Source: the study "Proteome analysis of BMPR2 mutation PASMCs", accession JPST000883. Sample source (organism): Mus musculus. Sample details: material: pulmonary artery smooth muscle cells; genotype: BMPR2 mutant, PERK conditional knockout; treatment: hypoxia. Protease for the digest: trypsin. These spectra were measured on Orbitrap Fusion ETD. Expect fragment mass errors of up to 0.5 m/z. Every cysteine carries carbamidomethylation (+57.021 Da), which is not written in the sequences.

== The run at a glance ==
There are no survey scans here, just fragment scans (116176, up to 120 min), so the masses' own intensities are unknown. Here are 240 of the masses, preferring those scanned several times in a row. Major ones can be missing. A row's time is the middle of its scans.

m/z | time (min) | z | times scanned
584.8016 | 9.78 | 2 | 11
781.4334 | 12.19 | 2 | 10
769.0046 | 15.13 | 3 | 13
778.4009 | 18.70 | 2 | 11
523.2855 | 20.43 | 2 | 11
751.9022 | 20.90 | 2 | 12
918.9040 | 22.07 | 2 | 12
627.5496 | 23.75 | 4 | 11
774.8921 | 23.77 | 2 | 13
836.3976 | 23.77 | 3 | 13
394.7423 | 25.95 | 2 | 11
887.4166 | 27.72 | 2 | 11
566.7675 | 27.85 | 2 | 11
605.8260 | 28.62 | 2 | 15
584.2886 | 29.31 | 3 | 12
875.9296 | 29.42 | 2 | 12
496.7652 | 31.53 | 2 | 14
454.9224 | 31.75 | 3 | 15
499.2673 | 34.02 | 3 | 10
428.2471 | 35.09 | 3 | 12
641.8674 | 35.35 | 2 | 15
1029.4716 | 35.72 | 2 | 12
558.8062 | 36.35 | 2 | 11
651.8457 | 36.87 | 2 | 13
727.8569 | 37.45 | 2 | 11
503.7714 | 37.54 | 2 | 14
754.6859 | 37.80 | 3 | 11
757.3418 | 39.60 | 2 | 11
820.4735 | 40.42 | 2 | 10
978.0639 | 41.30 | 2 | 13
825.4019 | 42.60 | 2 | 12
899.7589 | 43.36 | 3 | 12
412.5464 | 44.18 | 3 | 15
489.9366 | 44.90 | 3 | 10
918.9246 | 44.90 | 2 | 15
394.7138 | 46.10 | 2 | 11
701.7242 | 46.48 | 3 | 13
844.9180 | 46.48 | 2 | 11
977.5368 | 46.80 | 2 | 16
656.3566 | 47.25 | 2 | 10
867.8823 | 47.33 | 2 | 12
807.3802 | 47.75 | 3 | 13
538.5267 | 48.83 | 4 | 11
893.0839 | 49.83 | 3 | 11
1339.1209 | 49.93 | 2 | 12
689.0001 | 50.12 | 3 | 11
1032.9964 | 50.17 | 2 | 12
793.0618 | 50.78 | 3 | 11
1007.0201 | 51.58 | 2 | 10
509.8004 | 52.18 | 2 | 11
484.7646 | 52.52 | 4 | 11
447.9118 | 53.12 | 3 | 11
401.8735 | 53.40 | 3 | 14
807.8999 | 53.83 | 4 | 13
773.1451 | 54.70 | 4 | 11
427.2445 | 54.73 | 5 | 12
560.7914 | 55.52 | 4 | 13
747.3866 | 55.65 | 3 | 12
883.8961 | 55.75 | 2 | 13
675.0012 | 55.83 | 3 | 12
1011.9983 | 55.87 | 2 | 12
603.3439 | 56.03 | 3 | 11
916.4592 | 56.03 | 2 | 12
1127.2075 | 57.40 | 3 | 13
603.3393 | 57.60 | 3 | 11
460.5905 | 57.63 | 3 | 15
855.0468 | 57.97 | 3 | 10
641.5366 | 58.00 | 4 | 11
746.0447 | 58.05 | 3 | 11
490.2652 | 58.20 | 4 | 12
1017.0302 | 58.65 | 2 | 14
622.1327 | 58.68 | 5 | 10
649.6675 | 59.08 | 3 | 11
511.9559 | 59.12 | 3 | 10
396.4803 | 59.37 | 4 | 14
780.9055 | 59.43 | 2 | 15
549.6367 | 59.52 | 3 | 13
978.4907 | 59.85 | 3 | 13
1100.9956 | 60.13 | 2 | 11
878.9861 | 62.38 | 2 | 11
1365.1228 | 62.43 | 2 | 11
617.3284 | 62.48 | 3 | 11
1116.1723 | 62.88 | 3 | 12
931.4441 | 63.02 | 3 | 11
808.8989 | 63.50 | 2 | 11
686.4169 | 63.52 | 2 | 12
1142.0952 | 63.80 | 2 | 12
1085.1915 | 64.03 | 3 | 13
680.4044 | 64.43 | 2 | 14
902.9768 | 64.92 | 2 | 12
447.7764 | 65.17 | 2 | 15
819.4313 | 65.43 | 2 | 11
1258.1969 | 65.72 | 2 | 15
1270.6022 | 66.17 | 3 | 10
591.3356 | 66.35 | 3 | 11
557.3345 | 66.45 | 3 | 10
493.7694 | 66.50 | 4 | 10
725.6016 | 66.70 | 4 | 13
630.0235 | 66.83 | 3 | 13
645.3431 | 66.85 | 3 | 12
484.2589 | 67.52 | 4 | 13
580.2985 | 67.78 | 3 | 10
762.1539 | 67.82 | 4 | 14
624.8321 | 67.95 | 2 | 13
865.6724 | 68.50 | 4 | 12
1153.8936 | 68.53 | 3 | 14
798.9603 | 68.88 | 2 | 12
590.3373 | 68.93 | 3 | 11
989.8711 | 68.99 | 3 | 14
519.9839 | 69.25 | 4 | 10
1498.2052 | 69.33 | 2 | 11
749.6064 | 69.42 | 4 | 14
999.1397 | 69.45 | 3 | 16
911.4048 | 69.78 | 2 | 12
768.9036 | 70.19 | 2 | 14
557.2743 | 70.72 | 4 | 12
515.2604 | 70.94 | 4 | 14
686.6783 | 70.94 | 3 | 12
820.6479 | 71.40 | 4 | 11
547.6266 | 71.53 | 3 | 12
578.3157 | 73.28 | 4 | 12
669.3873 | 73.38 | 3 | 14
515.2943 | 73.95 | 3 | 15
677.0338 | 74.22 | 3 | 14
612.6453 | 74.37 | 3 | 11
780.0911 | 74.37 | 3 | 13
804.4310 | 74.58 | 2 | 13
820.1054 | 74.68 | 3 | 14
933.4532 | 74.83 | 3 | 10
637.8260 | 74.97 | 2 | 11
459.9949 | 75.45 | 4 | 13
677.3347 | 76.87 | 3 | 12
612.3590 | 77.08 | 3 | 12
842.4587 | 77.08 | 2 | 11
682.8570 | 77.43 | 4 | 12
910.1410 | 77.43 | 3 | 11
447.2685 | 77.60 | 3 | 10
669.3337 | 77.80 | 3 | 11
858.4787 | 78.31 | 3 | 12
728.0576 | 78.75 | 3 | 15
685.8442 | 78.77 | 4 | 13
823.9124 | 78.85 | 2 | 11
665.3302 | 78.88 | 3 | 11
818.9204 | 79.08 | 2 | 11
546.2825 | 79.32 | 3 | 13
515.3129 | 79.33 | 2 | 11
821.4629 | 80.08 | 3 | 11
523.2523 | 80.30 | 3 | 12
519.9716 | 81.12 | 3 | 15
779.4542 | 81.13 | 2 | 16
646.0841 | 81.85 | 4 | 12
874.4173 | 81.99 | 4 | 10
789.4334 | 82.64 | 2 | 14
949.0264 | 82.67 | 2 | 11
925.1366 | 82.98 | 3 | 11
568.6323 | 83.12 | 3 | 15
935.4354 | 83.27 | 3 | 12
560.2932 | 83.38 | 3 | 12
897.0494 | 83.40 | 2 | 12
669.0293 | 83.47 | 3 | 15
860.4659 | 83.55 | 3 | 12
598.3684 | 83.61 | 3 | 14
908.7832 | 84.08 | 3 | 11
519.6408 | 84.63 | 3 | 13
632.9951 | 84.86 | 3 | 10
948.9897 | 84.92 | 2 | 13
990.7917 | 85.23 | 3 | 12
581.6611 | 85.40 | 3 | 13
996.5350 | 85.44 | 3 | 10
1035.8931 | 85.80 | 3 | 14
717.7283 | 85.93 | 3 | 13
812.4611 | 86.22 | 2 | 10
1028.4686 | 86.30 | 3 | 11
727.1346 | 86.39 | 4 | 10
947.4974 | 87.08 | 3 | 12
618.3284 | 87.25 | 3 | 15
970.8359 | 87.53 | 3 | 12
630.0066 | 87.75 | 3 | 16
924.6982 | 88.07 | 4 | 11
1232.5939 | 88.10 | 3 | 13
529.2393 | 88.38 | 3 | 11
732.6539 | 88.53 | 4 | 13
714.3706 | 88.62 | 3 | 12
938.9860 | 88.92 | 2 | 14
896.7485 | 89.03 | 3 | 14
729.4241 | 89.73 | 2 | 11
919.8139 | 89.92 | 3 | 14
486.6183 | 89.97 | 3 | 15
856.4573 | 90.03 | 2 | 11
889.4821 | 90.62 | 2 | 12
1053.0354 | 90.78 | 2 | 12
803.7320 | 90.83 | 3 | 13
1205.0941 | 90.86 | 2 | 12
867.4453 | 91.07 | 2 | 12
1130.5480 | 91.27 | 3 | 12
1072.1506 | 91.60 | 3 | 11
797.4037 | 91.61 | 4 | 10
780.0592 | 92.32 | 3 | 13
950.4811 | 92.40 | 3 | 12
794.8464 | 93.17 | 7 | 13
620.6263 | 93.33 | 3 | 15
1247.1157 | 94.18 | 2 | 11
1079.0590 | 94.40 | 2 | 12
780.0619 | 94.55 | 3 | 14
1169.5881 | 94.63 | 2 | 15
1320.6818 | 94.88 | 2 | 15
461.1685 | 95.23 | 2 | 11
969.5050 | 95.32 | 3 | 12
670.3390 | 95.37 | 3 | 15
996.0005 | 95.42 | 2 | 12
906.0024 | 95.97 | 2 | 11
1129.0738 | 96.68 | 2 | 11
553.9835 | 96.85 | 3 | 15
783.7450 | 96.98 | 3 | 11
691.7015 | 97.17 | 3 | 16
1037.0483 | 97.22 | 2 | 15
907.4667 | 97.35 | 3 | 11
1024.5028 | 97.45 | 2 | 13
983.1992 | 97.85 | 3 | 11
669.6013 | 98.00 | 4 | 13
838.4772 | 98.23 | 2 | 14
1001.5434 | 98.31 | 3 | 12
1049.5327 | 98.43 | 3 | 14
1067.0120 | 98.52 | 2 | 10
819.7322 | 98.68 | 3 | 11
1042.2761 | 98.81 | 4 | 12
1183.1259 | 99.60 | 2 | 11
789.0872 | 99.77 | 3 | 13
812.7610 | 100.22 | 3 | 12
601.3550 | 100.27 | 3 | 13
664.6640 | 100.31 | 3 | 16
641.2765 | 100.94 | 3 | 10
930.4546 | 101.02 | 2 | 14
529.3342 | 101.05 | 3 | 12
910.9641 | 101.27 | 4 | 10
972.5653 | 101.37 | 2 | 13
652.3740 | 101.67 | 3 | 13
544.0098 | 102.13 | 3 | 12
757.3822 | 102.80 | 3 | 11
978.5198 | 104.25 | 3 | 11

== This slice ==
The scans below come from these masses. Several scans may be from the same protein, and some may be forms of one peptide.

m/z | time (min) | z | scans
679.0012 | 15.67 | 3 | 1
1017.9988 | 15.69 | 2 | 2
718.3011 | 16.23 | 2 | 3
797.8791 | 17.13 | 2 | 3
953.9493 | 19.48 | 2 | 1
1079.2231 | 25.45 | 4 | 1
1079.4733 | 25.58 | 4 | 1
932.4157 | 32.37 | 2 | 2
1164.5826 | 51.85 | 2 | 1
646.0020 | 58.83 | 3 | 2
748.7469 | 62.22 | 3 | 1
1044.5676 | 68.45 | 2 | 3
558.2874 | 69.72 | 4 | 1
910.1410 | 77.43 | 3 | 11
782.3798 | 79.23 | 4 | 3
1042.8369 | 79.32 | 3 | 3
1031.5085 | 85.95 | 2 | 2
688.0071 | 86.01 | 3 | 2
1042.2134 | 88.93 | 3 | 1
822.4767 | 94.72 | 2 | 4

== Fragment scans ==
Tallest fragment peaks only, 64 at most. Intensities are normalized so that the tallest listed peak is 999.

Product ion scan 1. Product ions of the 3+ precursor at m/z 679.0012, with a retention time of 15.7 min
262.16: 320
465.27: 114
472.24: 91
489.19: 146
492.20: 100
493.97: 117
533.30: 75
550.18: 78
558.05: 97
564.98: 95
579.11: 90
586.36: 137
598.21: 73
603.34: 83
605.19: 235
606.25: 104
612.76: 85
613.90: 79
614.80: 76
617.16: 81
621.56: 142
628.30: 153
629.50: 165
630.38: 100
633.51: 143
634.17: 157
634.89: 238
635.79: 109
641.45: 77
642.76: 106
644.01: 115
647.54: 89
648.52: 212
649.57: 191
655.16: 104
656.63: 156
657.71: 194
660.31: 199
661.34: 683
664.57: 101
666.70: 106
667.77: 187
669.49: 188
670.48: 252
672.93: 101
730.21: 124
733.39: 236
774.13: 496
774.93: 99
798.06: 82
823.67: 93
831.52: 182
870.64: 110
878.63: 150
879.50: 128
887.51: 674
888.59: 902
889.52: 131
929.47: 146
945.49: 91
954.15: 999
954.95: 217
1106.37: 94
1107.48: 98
Matched peaks:
y2 +SR: 262.16
y4 +TE: 492.20
y5 +I: 605.19
y6 +K: 733.39
y8 +PV: 929.47
y8²⁺: 465.27
y9²⁺ +G: 493.97
y11²⁺ +AG: 558.05
y12²⁺ +G: 586.36
y16²⁺: 774.13
y17²⁺ +D: 831.52
y18²⁺ +N: 888.59
y19²⁺ +M: 954.15
b4: 489.19
b12: 1106.37
b18²⁺: 887.51
b14-H2O²⁺: 642.76
y5+i: 606.25
What it could be:
1) KMNDSNSSGAGGPVKITESR	99%
Source protein: Ras-related protein Rab-8B (Rab8b, P61028)

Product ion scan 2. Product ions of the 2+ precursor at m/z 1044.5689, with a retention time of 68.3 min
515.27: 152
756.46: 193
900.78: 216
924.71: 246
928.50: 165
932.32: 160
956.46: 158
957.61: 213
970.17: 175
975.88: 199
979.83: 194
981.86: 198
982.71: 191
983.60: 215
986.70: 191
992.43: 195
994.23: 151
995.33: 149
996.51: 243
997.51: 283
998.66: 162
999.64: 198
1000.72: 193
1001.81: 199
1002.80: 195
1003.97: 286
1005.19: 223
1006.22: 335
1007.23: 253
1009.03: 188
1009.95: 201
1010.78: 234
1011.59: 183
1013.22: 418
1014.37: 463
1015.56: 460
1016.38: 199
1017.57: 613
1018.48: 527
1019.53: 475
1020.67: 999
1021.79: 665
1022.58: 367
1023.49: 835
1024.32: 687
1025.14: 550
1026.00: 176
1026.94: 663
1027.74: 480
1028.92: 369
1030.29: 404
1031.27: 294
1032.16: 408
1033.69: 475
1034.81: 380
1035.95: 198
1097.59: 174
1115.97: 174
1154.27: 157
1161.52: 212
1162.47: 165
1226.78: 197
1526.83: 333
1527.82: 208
Matched peaks:
y5: 515.27
y7 +LK: 756.46
y10 +DLI: 1097.59
y11 +E: 1226.78
y15: 1526.83
y18²⁺ +TEV: 928.50
y19²⁺ +M: 994.23
y15+i: 1527.82
What it could be:
1) TMTEVGGSVEDLILKGPITK	90%
Source protein: Cathepsin D (Ctsd, P18242)

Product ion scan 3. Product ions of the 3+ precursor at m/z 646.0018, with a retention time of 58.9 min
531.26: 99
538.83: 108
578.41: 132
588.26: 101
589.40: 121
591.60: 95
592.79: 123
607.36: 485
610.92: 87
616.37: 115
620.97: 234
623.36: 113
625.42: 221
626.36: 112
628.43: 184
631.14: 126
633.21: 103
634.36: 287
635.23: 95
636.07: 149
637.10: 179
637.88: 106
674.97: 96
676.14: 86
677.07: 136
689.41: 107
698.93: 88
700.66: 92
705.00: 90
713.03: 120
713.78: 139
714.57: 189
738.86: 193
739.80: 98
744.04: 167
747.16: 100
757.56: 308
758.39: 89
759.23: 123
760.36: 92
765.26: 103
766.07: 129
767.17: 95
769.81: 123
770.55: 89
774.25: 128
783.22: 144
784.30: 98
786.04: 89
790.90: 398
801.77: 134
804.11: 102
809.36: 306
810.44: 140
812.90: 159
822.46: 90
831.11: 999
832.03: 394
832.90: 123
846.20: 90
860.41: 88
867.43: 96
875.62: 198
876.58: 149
Matched peaks:
y14²⁺: 757.56
y15²⁺ +F: 831.11
b5: 607.36
b14²⁺: 766.07
What it could be:
1) FQFSPLPVDEVSSPMKK	90%
Source protein: Toll-like receptor 2 (Tlr2, Q9QUN7)

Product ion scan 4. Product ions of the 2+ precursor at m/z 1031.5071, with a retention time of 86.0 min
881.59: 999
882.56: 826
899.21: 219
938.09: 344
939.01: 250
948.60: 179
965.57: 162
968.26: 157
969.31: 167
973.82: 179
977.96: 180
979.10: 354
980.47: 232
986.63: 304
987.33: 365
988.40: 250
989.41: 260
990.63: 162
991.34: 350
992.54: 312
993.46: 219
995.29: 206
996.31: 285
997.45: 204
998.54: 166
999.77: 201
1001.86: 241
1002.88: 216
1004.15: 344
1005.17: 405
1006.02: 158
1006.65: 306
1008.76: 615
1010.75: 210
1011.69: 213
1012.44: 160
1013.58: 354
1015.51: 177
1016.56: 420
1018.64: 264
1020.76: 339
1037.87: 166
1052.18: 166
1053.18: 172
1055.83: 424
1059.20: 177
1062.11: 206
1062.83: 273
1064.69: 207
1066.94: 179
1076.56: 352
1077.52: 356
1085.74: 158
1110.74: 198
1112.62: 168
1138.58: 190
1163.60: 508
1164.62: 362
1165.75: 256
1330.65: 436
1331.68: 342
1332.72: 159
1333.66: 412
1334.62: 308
Matched peaks:
y8: 1076.56
y9 +S: 1163.60
y11 +GL: 1333.66
y9+i: 1164.62
y11+i: 1334.62
What it could be:
1) EGQDAEVGLSPWQVMLFR	60%
2) something else	40%
Source protein: Prothrombin (F2, P00735, Bos taurus), a common contaminant, if the peptide is right

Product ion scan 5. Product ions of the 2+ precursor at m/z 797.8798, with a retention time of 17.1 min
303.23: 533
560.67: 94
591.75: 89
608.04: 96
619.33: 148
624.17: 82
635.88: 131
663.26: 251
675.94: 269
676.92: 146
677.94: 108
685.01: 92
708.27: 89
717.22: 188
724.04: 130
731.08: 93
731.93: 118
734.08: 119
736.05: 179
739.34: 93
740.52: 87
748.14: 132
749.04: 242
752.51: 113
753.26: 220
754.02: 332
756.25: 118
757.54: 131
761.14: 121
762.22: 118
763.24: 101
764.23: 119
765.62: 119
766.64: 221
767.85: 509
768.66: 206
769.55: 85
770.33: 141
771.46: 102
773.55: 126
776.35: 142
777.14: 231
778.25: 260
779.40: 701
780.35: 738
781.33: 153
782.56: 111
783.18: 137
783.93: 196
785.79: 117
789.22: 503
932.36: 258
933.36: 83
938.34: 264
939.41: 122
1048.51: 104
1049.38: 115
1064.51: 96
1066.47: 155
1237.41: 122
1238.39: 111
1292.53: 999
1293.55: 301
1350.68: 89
Matched peaks:
y2 +KR: 303.23
y5 +MND: 663.26
y6 +D: 778.25
y7 +C: 938.34
y8 +K: 1066.47
y10 +GN: 1237.41
y10²⁺: 619.33
y11 +L: 1350.68
y11²⁺: 675.94
b8: 932.36
b11 +MND: 1292.53
y8-NH3: 1049.38
precursor-H2O²⁺: 789.22
b8+i: 933.36
y7+i: 939.41
y10+i: 1238.39
b11+i: 1293.55
What it could be:
1) MILGNKCDMNDKR	99%
Source protein: Ras-related protein Rab-8B (Rab8b, P61028)

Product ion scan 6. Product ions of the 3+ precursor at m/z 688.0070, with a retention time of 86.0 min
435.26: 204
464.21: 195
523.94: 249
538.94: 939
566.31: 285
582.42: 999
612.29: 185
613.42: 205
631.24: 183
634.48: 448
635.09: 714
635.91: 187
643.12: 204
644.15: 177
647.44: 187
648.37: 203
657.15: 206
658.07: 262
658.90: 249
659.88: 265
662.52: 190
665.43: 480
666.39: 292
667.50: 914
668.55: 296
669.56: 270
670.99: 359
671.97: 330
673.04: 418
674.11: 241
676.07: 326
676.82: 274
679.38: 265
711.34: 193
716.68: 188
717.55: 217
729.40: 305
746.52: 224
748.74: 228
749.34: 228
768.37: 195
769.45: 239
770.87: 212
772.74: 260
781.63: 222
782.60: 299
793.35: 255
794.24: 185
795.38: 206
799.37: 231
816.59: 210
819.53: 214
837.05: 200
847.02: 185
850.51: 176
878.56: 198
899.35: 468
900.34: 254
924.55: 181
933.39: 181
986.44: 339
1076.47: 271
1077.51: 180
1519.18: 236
Matched peaks:
y3 +LFR: 435.26
y4 +M: 566.31
y5 +V: 665.43
y6 +Q: 793.35
y8 +PW: 1076.47
y8²⁺: 538.94
y9²⁺ +S: 582.42
y11²⁺ +GL: 667.50
y13²⁺ +EV: 781.63
b7: 729.40
b9 +GL: 899.35
b10 +S: 986.44
b12²⁺ +PW: 635.09
b14²⁺ +QV: 748.74
y5-H2O: 647.44
y5-NH3: 648.37
b6-H2O: 612.29
b7-H2O: 711.34
b8-H2O: 768.37
b9+i: 900.34
y8+i: 1077.51
What it could be:
1) EGQDAEVGLSPWQVMLFR	99%
Source protein: Prothrombin (F2, P00735, Bos taurus), a common contaminant

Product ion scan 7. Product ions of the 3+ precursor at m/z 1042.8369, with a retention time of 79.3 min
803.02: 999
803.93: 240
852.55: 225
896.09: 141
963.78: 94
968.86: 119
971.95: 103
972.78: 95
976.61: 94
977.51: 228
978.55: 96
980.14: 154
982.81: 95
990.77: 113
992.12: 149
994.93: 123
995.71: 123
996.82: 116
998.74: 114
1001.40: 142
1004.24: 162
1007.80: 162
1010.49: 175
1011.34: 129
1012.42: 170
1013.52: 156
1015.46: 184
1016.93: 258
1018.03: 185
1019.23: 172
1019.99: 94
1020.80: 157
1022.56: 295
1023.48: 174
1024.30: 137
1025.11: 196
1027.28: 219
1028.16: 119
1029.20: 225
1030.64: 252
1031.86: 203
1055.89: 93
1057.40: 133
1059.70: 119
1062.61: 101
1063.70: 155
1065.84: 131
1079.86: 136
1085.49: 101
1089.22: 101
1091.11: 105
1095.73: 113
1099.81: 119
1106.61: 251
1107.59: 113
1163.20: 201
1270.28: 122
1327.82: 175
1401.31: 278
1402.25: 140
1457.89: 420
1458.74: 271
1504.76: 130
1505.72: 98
Matched peaks:
y14²⁺: 803.02
y15²⁺ +V: 852.55
y16²⁺ +S: 896.09
y17²⁺ +Y: 977.51
y19²⁺ +EE: 1106.61
y20²⁺ +L: 1163.20
y22²⁺ +TL: 1270.28
y23²⁺ +D: 1327.82
y24²⁺ +F: 1401.31
y25²⁺ +L: 1457.89
What it could be:
1) IVLFDTLLEEYSVPNKDNQEESGMEAR	90%
Source protein: CAAX prenyl protease 1 homolog (Zmpste24, Q80W54)

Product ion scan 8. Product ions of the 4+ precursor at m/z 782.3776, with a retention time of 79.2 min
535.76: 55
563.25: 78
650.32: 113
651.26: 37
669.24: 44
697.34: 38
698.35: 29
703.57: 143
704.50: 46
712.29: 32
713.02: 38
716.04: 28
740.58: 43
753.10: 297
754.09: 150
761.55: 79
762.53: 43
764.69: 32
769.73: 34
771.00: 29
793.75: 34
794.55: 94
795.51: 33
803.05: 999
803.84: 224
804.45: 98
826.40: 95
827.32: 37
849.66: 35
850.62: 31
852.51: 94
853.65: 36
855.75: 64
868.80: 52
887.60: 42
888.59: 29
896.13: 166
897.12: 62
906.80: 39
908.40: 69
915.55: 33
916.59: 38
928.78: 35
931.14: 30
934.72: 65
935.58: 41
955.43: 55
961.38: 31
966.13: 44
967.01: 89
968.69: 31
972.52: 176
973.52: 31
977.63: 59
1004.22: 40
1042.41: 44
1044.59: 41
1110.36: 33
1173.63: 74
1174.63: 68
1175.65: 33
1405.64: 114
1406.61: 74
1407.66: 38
Same neutral mass as scan 7, at another charge and at about the same time. The peaks in common include that scan's y14²⁺, y15²⁺, y16²⁺ and y17²⁺.
Matched peaks:
y5: 563.25
y6 +S: 650.32
y8 +EE: 908.40
y14²⁺: 803.05
y15²⁺ +V: 852.51
y16²⁺ +S: 896.13
y17²⁺ +Y: 977.63
y25³⁺: 972.52
b8: 915.55
b9 +E: 1044.59
b10 +E: 1173.63
b12-H2O: 1405.64
b13-H2O²⁺: 753.10
y6+i: 651.26
b12-H2O+i: 1406.61
What it could be:
1) IVLFDTLLEEYSVPNKDNQEESGMEAR	99%
Source protein: CAAX prenyl protease 1 homolog (Zmpste24, Q80W54)

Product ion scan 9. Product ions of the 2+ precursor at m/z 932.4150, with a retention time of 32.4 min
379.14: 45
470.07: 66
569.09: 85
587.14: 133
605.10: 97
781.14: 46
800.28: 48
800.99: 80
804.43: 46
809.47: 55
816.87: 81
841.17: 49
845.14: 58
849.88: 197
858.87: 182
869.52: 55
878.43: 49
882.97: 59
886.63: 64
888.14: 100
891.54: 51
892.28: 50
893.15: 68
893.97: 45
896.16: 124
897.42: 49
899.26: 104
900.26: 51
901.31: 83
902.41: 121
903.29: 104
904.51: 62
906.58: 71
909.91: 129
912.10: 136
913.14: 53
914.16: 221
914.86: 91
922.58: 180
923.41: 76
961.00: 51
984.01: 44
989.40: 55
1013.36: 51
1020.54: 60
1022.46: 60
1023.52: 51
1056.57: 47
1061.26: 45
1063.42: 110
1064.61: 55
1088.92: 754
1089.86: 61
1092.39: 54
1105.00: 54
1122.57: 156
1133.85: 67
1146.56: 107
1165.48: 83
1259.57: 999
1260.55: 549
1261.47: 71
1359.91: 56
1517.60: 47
Matched peaks:
y9: 1063.42
y11 +PV: 1259.57
b5: 605.10
b10: 1146.56
b5-H2O: 587.14
b15²⁺ or y15-H2O²⁺: 858.87
y9+i: 1064.61
y11+i: 1260.55
What it could be:
1) EECSVPVCGQDRVTVE	80%
2) something else	20%
Source protein: Prothrombin (F2, P00735, Bos taurus), a common contaminant, if the peptide is right

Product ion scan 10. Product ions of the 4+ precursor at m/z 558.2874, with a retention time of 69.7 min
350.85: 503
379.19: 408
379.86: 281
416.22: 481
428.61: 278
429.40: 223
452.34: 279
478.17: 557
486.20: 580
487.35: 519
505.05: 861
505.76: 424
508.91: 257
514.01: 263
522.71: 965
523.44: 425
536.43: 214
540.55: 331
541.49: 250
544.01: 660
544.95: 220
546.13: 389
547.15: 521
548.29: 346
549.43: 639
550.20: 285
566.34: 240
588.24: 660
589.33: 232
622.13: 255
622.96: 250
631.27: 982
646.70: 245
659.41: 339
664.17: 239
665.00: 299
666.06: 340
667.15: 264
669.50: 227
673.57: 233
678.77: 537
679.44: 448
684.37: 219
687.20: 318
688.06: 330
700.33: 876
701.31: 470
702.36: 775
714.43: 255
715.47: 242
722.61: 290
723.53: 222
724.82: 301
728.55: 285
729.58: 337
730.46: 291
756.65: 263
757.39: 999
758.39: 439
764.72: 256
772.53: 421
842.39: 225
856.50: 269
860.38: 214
Matched peaks:
y6: 700.33
y7 +G: 757.39
y8 +V: 856.50
y15²⁺: 772.53
b6: 588.24
b7 +V: 687.20
b13²⁺: 631.27
b14²⁺ +L: 688.06
b15-H2O²⁺: 728.55
b6+i: 589.33
y6+i: 701.31
y7+i: 758.39
What it could be:
1) GGCEAIVDTGTSLLVGPVEEVK	90%
Source protein: Cathepsin D (Ctsd, P18242)

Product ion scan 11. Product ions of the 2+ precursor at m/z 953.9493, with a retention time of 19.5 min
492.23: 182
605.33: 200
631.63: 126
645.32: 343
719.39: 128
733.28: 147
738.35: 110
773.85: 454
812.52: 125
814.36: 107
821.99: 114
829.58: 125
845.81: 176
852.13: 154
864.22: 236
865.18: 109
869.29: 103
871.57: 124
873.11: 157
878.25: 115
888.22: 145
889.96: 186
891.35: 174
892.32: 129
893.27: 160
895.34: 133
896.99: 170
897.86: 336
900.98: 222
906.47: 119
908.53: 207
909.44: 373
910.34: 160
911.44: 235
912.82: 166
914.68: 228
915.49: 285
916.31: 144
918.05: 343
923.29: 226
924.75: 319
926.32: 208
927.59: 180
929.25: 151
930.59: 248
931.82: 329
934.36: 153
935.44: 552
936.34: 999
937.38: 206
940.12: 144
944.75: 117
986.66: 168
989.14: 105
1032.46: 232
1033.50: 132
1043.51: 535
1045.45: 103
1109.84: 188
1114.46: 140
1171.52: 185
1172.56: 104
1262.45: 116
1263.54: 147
Against scan 1, this peptide measures about 128.10 Da lighter. Recurring here: scan 1's y4, y5, y6 and y16²⁺.
Matched peaks:
y4: 492.23
y5 +I: 605.33
y6 +K: 733.28
y9 +GPV: 986.66
y10 +G: 1043.51
y11 +A: 1114.46
y12 +G: 1171.52
y16²⁺: 773.85
b9: 864.22
y8-H2O: 911.44
precursor-H2O²⁺: 944.75
b9+i: 865.18
y12+i: 1172.56
What it could be:
1) MNDSNSSGAGGPVKITESR	99%
Source protein: Ras-related protein Rab-8B (Rab8b, P61028)

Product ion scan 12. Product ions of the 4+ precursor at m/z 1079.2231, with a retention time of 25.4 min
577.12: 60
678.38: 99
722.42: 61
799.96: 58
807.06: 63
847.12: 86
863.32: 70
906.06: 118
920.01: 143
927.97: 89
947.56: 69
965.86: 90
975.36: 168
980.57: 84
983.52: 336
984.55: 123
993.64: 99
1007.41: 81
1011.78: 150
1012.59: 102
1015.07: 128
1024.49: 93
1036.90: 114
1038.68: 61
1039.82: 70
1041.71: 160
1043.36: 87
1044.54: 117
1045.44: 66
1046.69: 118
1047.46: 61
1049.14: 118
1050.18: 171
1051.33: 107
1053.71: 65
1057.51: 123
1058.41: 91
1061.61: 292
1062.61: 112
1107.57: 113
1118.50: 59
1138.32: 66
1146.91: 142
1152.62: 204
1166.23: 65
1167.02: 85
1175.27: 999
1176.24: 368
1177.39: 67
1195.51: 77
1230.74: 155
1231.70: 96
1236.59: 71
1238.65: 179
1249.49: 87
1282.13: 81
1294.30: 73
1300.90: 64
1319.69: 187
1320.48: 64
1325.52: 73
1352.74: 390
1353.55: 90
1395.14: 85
Matched peaks:
y6: 577.12
y7 +T: 678.38
y17²⁺: 927.97
y22²⁺: 1175.27
y37³⁺: 1395.14
b10: 1195.51
b16²⁺: 983.52
b21²⁺: 1230.74
What it could be:
1) MQVDQEEPHTEEQQQQPQTPAENKAESEEMETSQAGSK	90%
Source protein: Heat shock 70 kDa protein 4 (Hspa4, Q61316)

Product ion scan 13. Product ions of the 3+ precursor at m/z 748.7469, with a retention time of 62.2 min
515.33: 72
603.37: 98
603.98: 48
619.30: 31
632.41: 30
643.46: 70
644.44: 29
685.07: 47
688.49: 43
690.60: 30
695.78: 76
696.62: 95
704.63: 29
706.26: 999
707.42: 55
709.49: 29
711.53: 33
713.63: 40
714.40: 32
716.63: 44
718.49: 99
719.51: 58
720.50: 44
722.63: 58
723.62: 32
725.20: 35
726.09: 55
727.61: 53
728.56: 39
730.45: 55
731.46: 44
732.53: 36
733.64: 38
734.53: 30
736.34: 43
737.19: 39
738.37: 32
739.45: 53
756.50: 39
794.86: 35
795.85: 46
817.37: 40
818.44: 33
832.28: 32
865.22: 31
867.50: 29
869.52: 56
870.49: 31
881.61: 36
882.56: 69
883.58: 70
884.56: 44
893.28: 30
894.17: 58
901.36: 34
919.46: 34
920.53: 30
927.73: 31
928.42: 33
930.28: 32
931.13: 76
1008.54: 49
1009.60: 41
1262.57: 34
Matched peaks:
y5: 515.33
y6 +K: 643.46
y7 +L: 756.50
y20³⁺: 696.62
b5: 619.30
b6 +V: 718.49
b8 +GG: 832.28
b9 +S: 919.46
b12 +VED: 1262.57
y6+i: 644.44
b6+i: 719.51
What it could be:
1) RTMTEVGGSVEDLILKGPITK	99%
Source protein: Cathepsin D (Ctsd, P18242)

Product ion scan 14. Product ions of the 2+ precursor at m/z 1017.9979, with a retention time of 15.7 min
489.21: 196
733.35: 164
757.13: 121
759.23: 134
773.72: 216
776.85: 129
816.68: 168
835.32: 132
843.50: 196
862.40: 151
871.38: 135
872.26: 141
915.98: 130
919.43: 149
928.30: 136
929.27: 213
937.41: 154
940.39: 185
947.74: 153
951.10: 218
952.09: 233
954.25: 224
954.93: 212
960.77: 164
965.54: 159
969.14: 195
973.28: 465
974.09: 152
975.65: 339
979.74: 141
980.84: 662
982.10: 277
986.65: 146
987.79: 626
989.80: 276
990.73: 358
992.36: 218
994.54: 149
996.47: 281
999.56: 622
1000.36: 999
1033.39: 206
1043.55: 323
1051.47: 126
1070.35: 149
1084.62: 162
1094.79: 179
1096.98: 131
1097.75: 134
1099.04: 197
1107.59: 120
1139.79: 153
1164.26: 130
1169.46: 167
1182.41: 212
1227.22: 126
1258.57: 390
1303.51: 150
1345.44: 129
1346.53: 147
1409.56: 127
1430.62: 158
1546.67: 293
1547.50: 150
Against scan 11, this peptide measures about 128.10 Da heavier. Shared peaks include scan 11's y6 and y10. Moved by the same mass: scan 11's b9 to 992.36 (b10 here).
Matched peaks:
y6: 733.35
y10: 1043.55
y13 +SGA: 1258.57
y16 +SNS: 1546.67
b4: 489.21
b10: 992.36
b15: 1430.62
b7-H2O: 759.23
y16+i: 1547.50
What it could be:
1) KMNDSNSSGAGGPVKITESR	90%
Source protein: Ras-related protein Rab-8B (Rab8b, P61028)

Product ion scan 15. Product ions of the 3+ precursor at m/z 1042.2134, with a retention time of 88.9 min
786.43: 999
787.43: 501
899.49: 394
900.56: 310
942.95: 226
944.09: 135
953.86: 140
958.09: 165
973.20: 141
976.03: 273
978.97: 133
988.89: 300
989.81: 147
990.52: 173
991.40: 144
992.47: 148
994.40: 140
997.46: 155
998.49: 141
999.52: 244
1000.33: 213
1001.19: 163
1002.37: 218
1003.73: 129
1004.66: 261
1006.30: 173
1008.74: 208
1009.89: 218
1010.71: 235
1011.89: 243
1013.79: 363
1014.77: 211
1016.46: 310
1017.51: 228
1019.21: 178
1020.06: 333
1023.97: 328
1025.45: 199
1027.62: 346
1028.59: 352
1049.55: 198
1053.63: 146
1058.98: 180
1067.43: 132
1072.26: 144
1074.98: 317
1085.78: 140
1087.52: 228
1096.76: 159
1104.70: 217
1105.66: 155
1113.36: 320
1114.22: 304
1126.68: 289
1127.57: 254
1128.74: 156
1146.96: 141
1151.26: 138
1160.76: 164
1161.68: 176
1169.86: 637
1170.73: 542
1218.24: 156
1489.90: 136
Matched peaks:
y8: 786.43
y9 +L: 899.49
y10 +Q: 1027.62
y11 +V: 1126.68
y19²⁺: 1016.46
b18²⁺: 999.52
b20²⁺ +VQ: 1113.36
b21²⁺ +L: 1169.86
b22²⁺ +P: 1218.24
y8+i: 787.43
y11+i: 1127.57
What it could be:
1) AFSDPFVEAEKSNLAYDIVQLPTGLTGIK selected as M+1	55%
2) AFSDPFVEAEKSN[Deamidated]LAYDIVQLPTGLTGIK	10%
3) something else	35%
The extra dalton could be deamidation or an isotope peak.
Source protein: Heat shock 70 kDa protein 4 (Hspa4, Q61316), if the peptide is right

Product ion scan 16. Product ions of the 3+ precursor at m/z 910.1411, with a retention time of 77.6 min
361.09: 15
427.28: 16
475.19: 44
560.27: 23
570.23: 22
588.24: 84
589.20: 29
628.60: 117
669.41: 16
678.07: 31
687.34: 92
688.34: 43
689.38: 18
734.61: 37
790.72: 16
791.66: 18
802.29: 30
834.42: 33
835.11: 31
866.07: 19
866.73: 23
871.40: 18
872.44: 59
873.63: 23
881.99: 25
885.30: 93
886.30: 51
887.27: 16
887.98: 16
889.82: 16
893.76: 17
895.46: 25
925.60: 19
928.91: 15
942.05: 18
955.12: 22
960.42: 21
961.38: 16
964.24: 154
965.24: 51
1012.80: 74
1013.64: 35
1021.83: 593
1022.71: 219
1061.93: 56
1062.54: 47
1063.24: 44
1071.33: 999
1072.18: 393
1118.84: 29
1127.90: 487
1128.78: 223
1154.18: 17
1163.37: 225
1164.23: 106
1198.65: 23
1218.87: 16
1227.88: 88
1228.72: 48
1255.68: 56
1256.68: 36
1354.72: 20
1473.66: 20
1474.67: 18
Compared with scan 10, the neutral mass is about 498.28 Da heavier. The peaks in common include scan 10's b6 and b7. Shifted by that mass, divided by the ion's charge: scan 10's y6 to 1198.65 (y10 here), y7 to 1255.68 (y11 here), y15²⁺ to 1021.83 (y19²⁺ here).
Matched peaks:
y10: 1198.65
y11 +G: 1255.68
y11²⁺: 628.60
y12²⁺ +V: 678.07
y13²⁺ +L: 734.61
y15²⁺ +SL: 834.42
y18²⁺ +TGT: 964.24
y19²⁺ +D: 1021.83
y20²⁺ +V: 1071.33
y21²⁺ +I: 1127.90
y22²⁺ +A: 1163.37
b5: 475.19
b6 +I: 588.24
b7 +V: 687.34
b8 +D: 802.29
b10 +TG: 960.42
b15: 1473.66
y18-H2O²⁺: 955.12
y21-H2O²⁺: 1118.84
b6-H2O: 570.23
a6: 560.27
y23²⁺ or b24²⁺: 1227.88
b6+i: 589.20
b7+i: 688.34
b10+i: 961.38
y11+i: 1256.68
b15+i: 1474.67
What it could be:
1) GGCEAIVDTGTSLLVGPVEEVKELQK	99%
Source protein: Cathepsin D (Ctsd, P18242)

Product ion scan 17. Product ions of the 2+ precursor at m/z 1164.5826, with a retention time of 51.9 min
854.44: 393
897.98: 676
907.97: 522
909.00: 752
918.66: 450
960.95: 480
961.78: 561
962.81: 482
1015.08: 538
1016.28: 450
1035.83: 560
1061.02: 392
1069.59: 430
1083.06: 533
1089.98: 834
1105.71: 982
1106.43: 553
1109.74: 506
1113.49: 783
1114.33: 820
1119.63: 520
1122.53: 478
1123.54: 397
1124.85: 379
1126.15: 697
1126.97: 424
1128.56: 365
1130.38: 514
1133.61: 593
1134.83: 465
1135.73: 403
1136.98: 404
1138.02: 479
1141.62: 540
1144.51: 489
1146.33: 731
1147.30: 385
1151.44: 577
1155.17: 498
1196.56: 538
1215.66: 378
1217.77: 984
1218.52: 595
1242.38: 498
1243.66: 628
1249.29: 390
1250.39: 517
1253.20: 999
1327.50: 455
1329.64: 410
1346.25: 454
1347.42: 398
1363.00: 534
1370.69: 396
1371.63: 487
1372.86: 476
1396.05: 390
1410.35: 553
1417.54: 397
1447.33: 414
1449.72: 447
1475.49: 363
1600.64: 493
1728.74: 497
Matched peaks:
y9: 1113.49
y10 +E: 1242.38
y11 +K: 1370.69
y13 +TE: 1600.64
y14 +Q: 1728.74
precursor-H2O²⁺: 1155.17
What it could be:
1) KQVQDQTEKELFESYIEGR selected as M+1	65%
2) something else	35%
Source protein: Prothrombin (F2, P00735, Bos taurus), a common contaminant, if the peptide is right

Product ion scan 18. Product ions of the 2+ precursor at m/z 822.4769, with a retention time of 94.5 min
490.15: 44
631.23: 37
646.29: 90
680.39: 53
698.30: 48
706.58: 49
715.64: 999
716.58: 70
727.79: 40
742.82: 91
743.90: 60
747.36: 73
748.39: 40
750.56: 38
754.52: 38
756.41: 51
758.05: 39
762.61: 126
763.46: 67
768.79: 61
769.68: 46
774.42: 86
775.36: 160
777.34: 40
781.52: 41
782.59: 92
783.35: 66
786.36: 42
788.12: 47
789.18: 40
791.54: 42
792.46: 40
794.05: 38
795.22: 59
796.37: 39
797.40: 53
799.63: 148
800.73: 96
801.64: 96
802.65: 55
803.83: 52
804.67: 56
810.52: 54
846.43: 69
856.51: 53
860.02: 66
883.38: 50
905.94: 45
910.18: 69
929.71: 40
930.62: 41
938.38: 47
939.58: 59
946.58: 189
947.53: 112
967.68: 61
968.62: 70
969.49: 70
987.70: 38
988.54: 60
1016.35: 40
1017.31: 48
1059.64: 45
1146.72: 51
Matched peaks:
y7: 799.63
y8 +F: 946.58
y9 +L: 1059.64
y10 +S: 1146.72
y13²⁺ +PDA: 715.64
b7: 698.30
y7-NH3: 782.59
b7-H2O: 680.39
y7+i: 800.73
y8+i: 947.53
What it could be:
1) TLPDASLFPVLLVMK	90%
Source protein: Toll-like receptor 2 (Tlr2, Q9QUN7)

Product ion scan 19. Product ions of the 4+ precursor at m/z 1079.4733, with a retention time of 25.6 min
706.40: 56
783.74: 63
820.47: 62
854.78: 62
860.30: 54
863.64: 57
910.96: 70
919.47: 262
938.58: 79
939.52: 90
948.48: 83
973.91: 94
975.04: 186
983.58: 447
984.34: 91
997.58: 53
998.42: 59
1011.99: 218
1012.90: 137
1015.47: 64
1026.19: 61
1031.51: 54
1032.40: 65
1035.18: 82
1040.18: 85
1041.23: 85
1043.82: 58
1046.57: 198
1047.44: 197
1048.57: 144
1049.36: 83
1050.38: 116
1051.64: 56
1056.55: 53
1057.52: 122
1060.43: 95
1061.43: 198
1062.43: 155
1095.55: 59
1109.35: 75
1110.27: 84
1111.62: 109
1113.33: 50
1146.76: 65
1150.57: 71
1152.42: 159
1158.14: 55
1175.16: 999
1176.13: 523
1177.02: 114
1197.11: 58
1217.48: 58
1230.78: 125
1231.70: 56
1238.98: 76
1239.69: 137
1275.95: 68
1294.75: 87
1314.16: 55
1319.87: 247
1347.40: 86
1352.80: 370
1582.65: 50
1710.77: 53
Matched peaks:
y19²⁺: 1011.99
y22²⁺ +PQT: 1175.16
y23²⁺ +Q: 1238.98
y27³⁺: 997.58
y31³⁺: 1152.42
b7: 860.30
b15²⁺: 919.47
b16²⁺ +Q: 983.58
b21²⁺: 1230.78
b27³⁺: 1040.18
y10-NH3: 1050.38
b8-H2O: 939.52
What it could be:
1) MQVDQEEPHTEEQQQQPQTPAENKAESEEMETSQAGSK selected as M+1	85%
2) something else	15%
Source protein: Heat shock 70 kDa protein 4 (Hspa4, Q61316)

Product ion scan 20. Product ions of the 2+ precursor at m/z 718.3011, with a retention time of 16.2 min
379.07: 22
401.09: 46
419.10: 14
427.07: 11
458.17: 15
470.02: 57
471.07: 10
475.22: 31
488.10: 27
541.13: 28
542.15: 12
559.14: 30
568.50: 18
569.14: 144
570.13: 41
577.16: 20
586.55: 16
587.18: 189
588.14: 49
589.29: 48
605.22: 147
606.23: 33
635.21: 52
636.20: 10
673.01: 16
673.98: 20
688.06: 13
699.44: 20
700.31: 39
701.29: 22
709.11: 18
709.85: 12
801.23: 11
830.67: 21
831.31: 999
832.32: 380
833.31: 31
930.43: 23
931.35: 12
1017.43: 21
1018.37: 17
Matched peaks:
y4: 475.22
y5 +C: 635.21
y7 +PV: 831.31
y8 +V: 930.43
y9 +S: 1017.43
b5: 605.22
b3-H2O: 401.09
b4-H2O: 488.10
b5-H2O: 587.18
b5+i: 606.23
y5+i: 636.20
y7+i: 832.32
y8+i: 931.35
What it could be:
1) EECSVPVCGQDR	99%
Source protein: Prothrombin (F2, P00735, Bos taurus), a common contaminant

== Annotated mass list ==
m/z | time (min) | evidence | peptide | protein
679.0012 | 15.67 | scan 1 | KMNDSNSSGAGGPVKITESR | Rab8b
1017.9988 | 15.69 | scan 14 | KMNDSNSSGAGGPVKITESR | Rab8b
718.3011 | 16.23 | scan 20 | EECSVPVCGQDR | F2 of Bos taurus, a contaminant
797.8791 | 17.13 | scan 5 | MILGNKCDMNDKR | Rab8b
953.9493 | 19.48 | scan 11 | MNDSNSSGAGGPVKITESR | Rab8b
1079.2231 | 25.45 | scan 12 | MQVDQEEPHTEEQQQQPQTPAENKAESEEMETSQAGSK | Hspa4
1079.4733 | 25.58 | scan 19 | MQVDQEEPHTEEQQQQPQTPAENKAESEEMETSQAGSK selected as M+1 | Hspa4
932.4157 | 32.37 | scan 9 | EECSVPVCGQDRVTVE (uncertain) | F2 of Bos taurus, a contaminant, if the peptide is right
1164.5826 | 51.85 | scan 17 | KQVQDQTEKELFESYIEGR selected as M+1 (uncertain) | F2 of Bos taurus, a contaminant, if the peptide is right
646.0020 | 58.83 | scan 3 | FQFSPLPVDEVSSPMKK | Tlr2
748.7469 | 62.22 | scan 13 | RTMTEVGGSVEDLILKGPITK | Ctsd
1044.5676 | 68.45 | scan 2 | TMTEVGGSVEDLILKGPITK | Ctsd
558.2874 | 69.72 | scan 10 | GGCEAIVDTGTSLLVGPVEEVK | Ctsd
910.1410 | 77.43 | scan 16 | GGCEAIVDTGTSLLVGPVEEVKELQK | Ctsd
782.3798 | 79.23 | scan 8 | IVLFDTLLEEYSVPNKDNQEESGMEAR | Zmpste24
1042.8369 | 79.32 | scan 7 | IVLFDTLLEEYSVPNKDNQEESGMEAR | Zmpste24
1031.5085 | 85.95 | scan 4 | EGQDAEVGLSPWQVMLFR (uncertain) | F2 of Bos taurus, a contaminant, if the peptide is right
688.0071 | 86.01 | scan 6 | EGQDAEVGLSPWQVMLFR | F2 of Bos taurus, a contaminant
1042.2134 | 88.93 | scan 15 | AFSDPFVEAEKSNLAYDIVQLPTGLTGIK selected as M+1 (uncertain) | Hspa4, if the peptide is right
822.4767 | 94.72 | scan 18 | TLPDASLFPVLLVMK | Tlr2

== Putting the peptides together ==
- Scans 1, 5, 11 and 14: 3 peptides of Ras-related protein Rab-8B (Rab8b, P61028). These scans cover residues 117-129 and 176-195 of its 207 residues.
- Scans 2, 10, 13 and 16: 4 peptides of Cathepsin D (Ctsd, P18242). These scans cover residues 34-54 and 286-311 of its 410 residues.
- Scans 3 and 18: 2 peptides of Toll-like receptor 2 (Tlr2, Q9QUN7). These scans cover residues 237-253 and 491-505 of its 784 residues.
- Scans 6 and 20: 2 peptides of Prothrombin (F2, P00735, Bos taurus), a common contaminant. These scans cover residues 180-191 and 369-386 of its 625 residues. Scans 4, 9 and 17 may belong here too.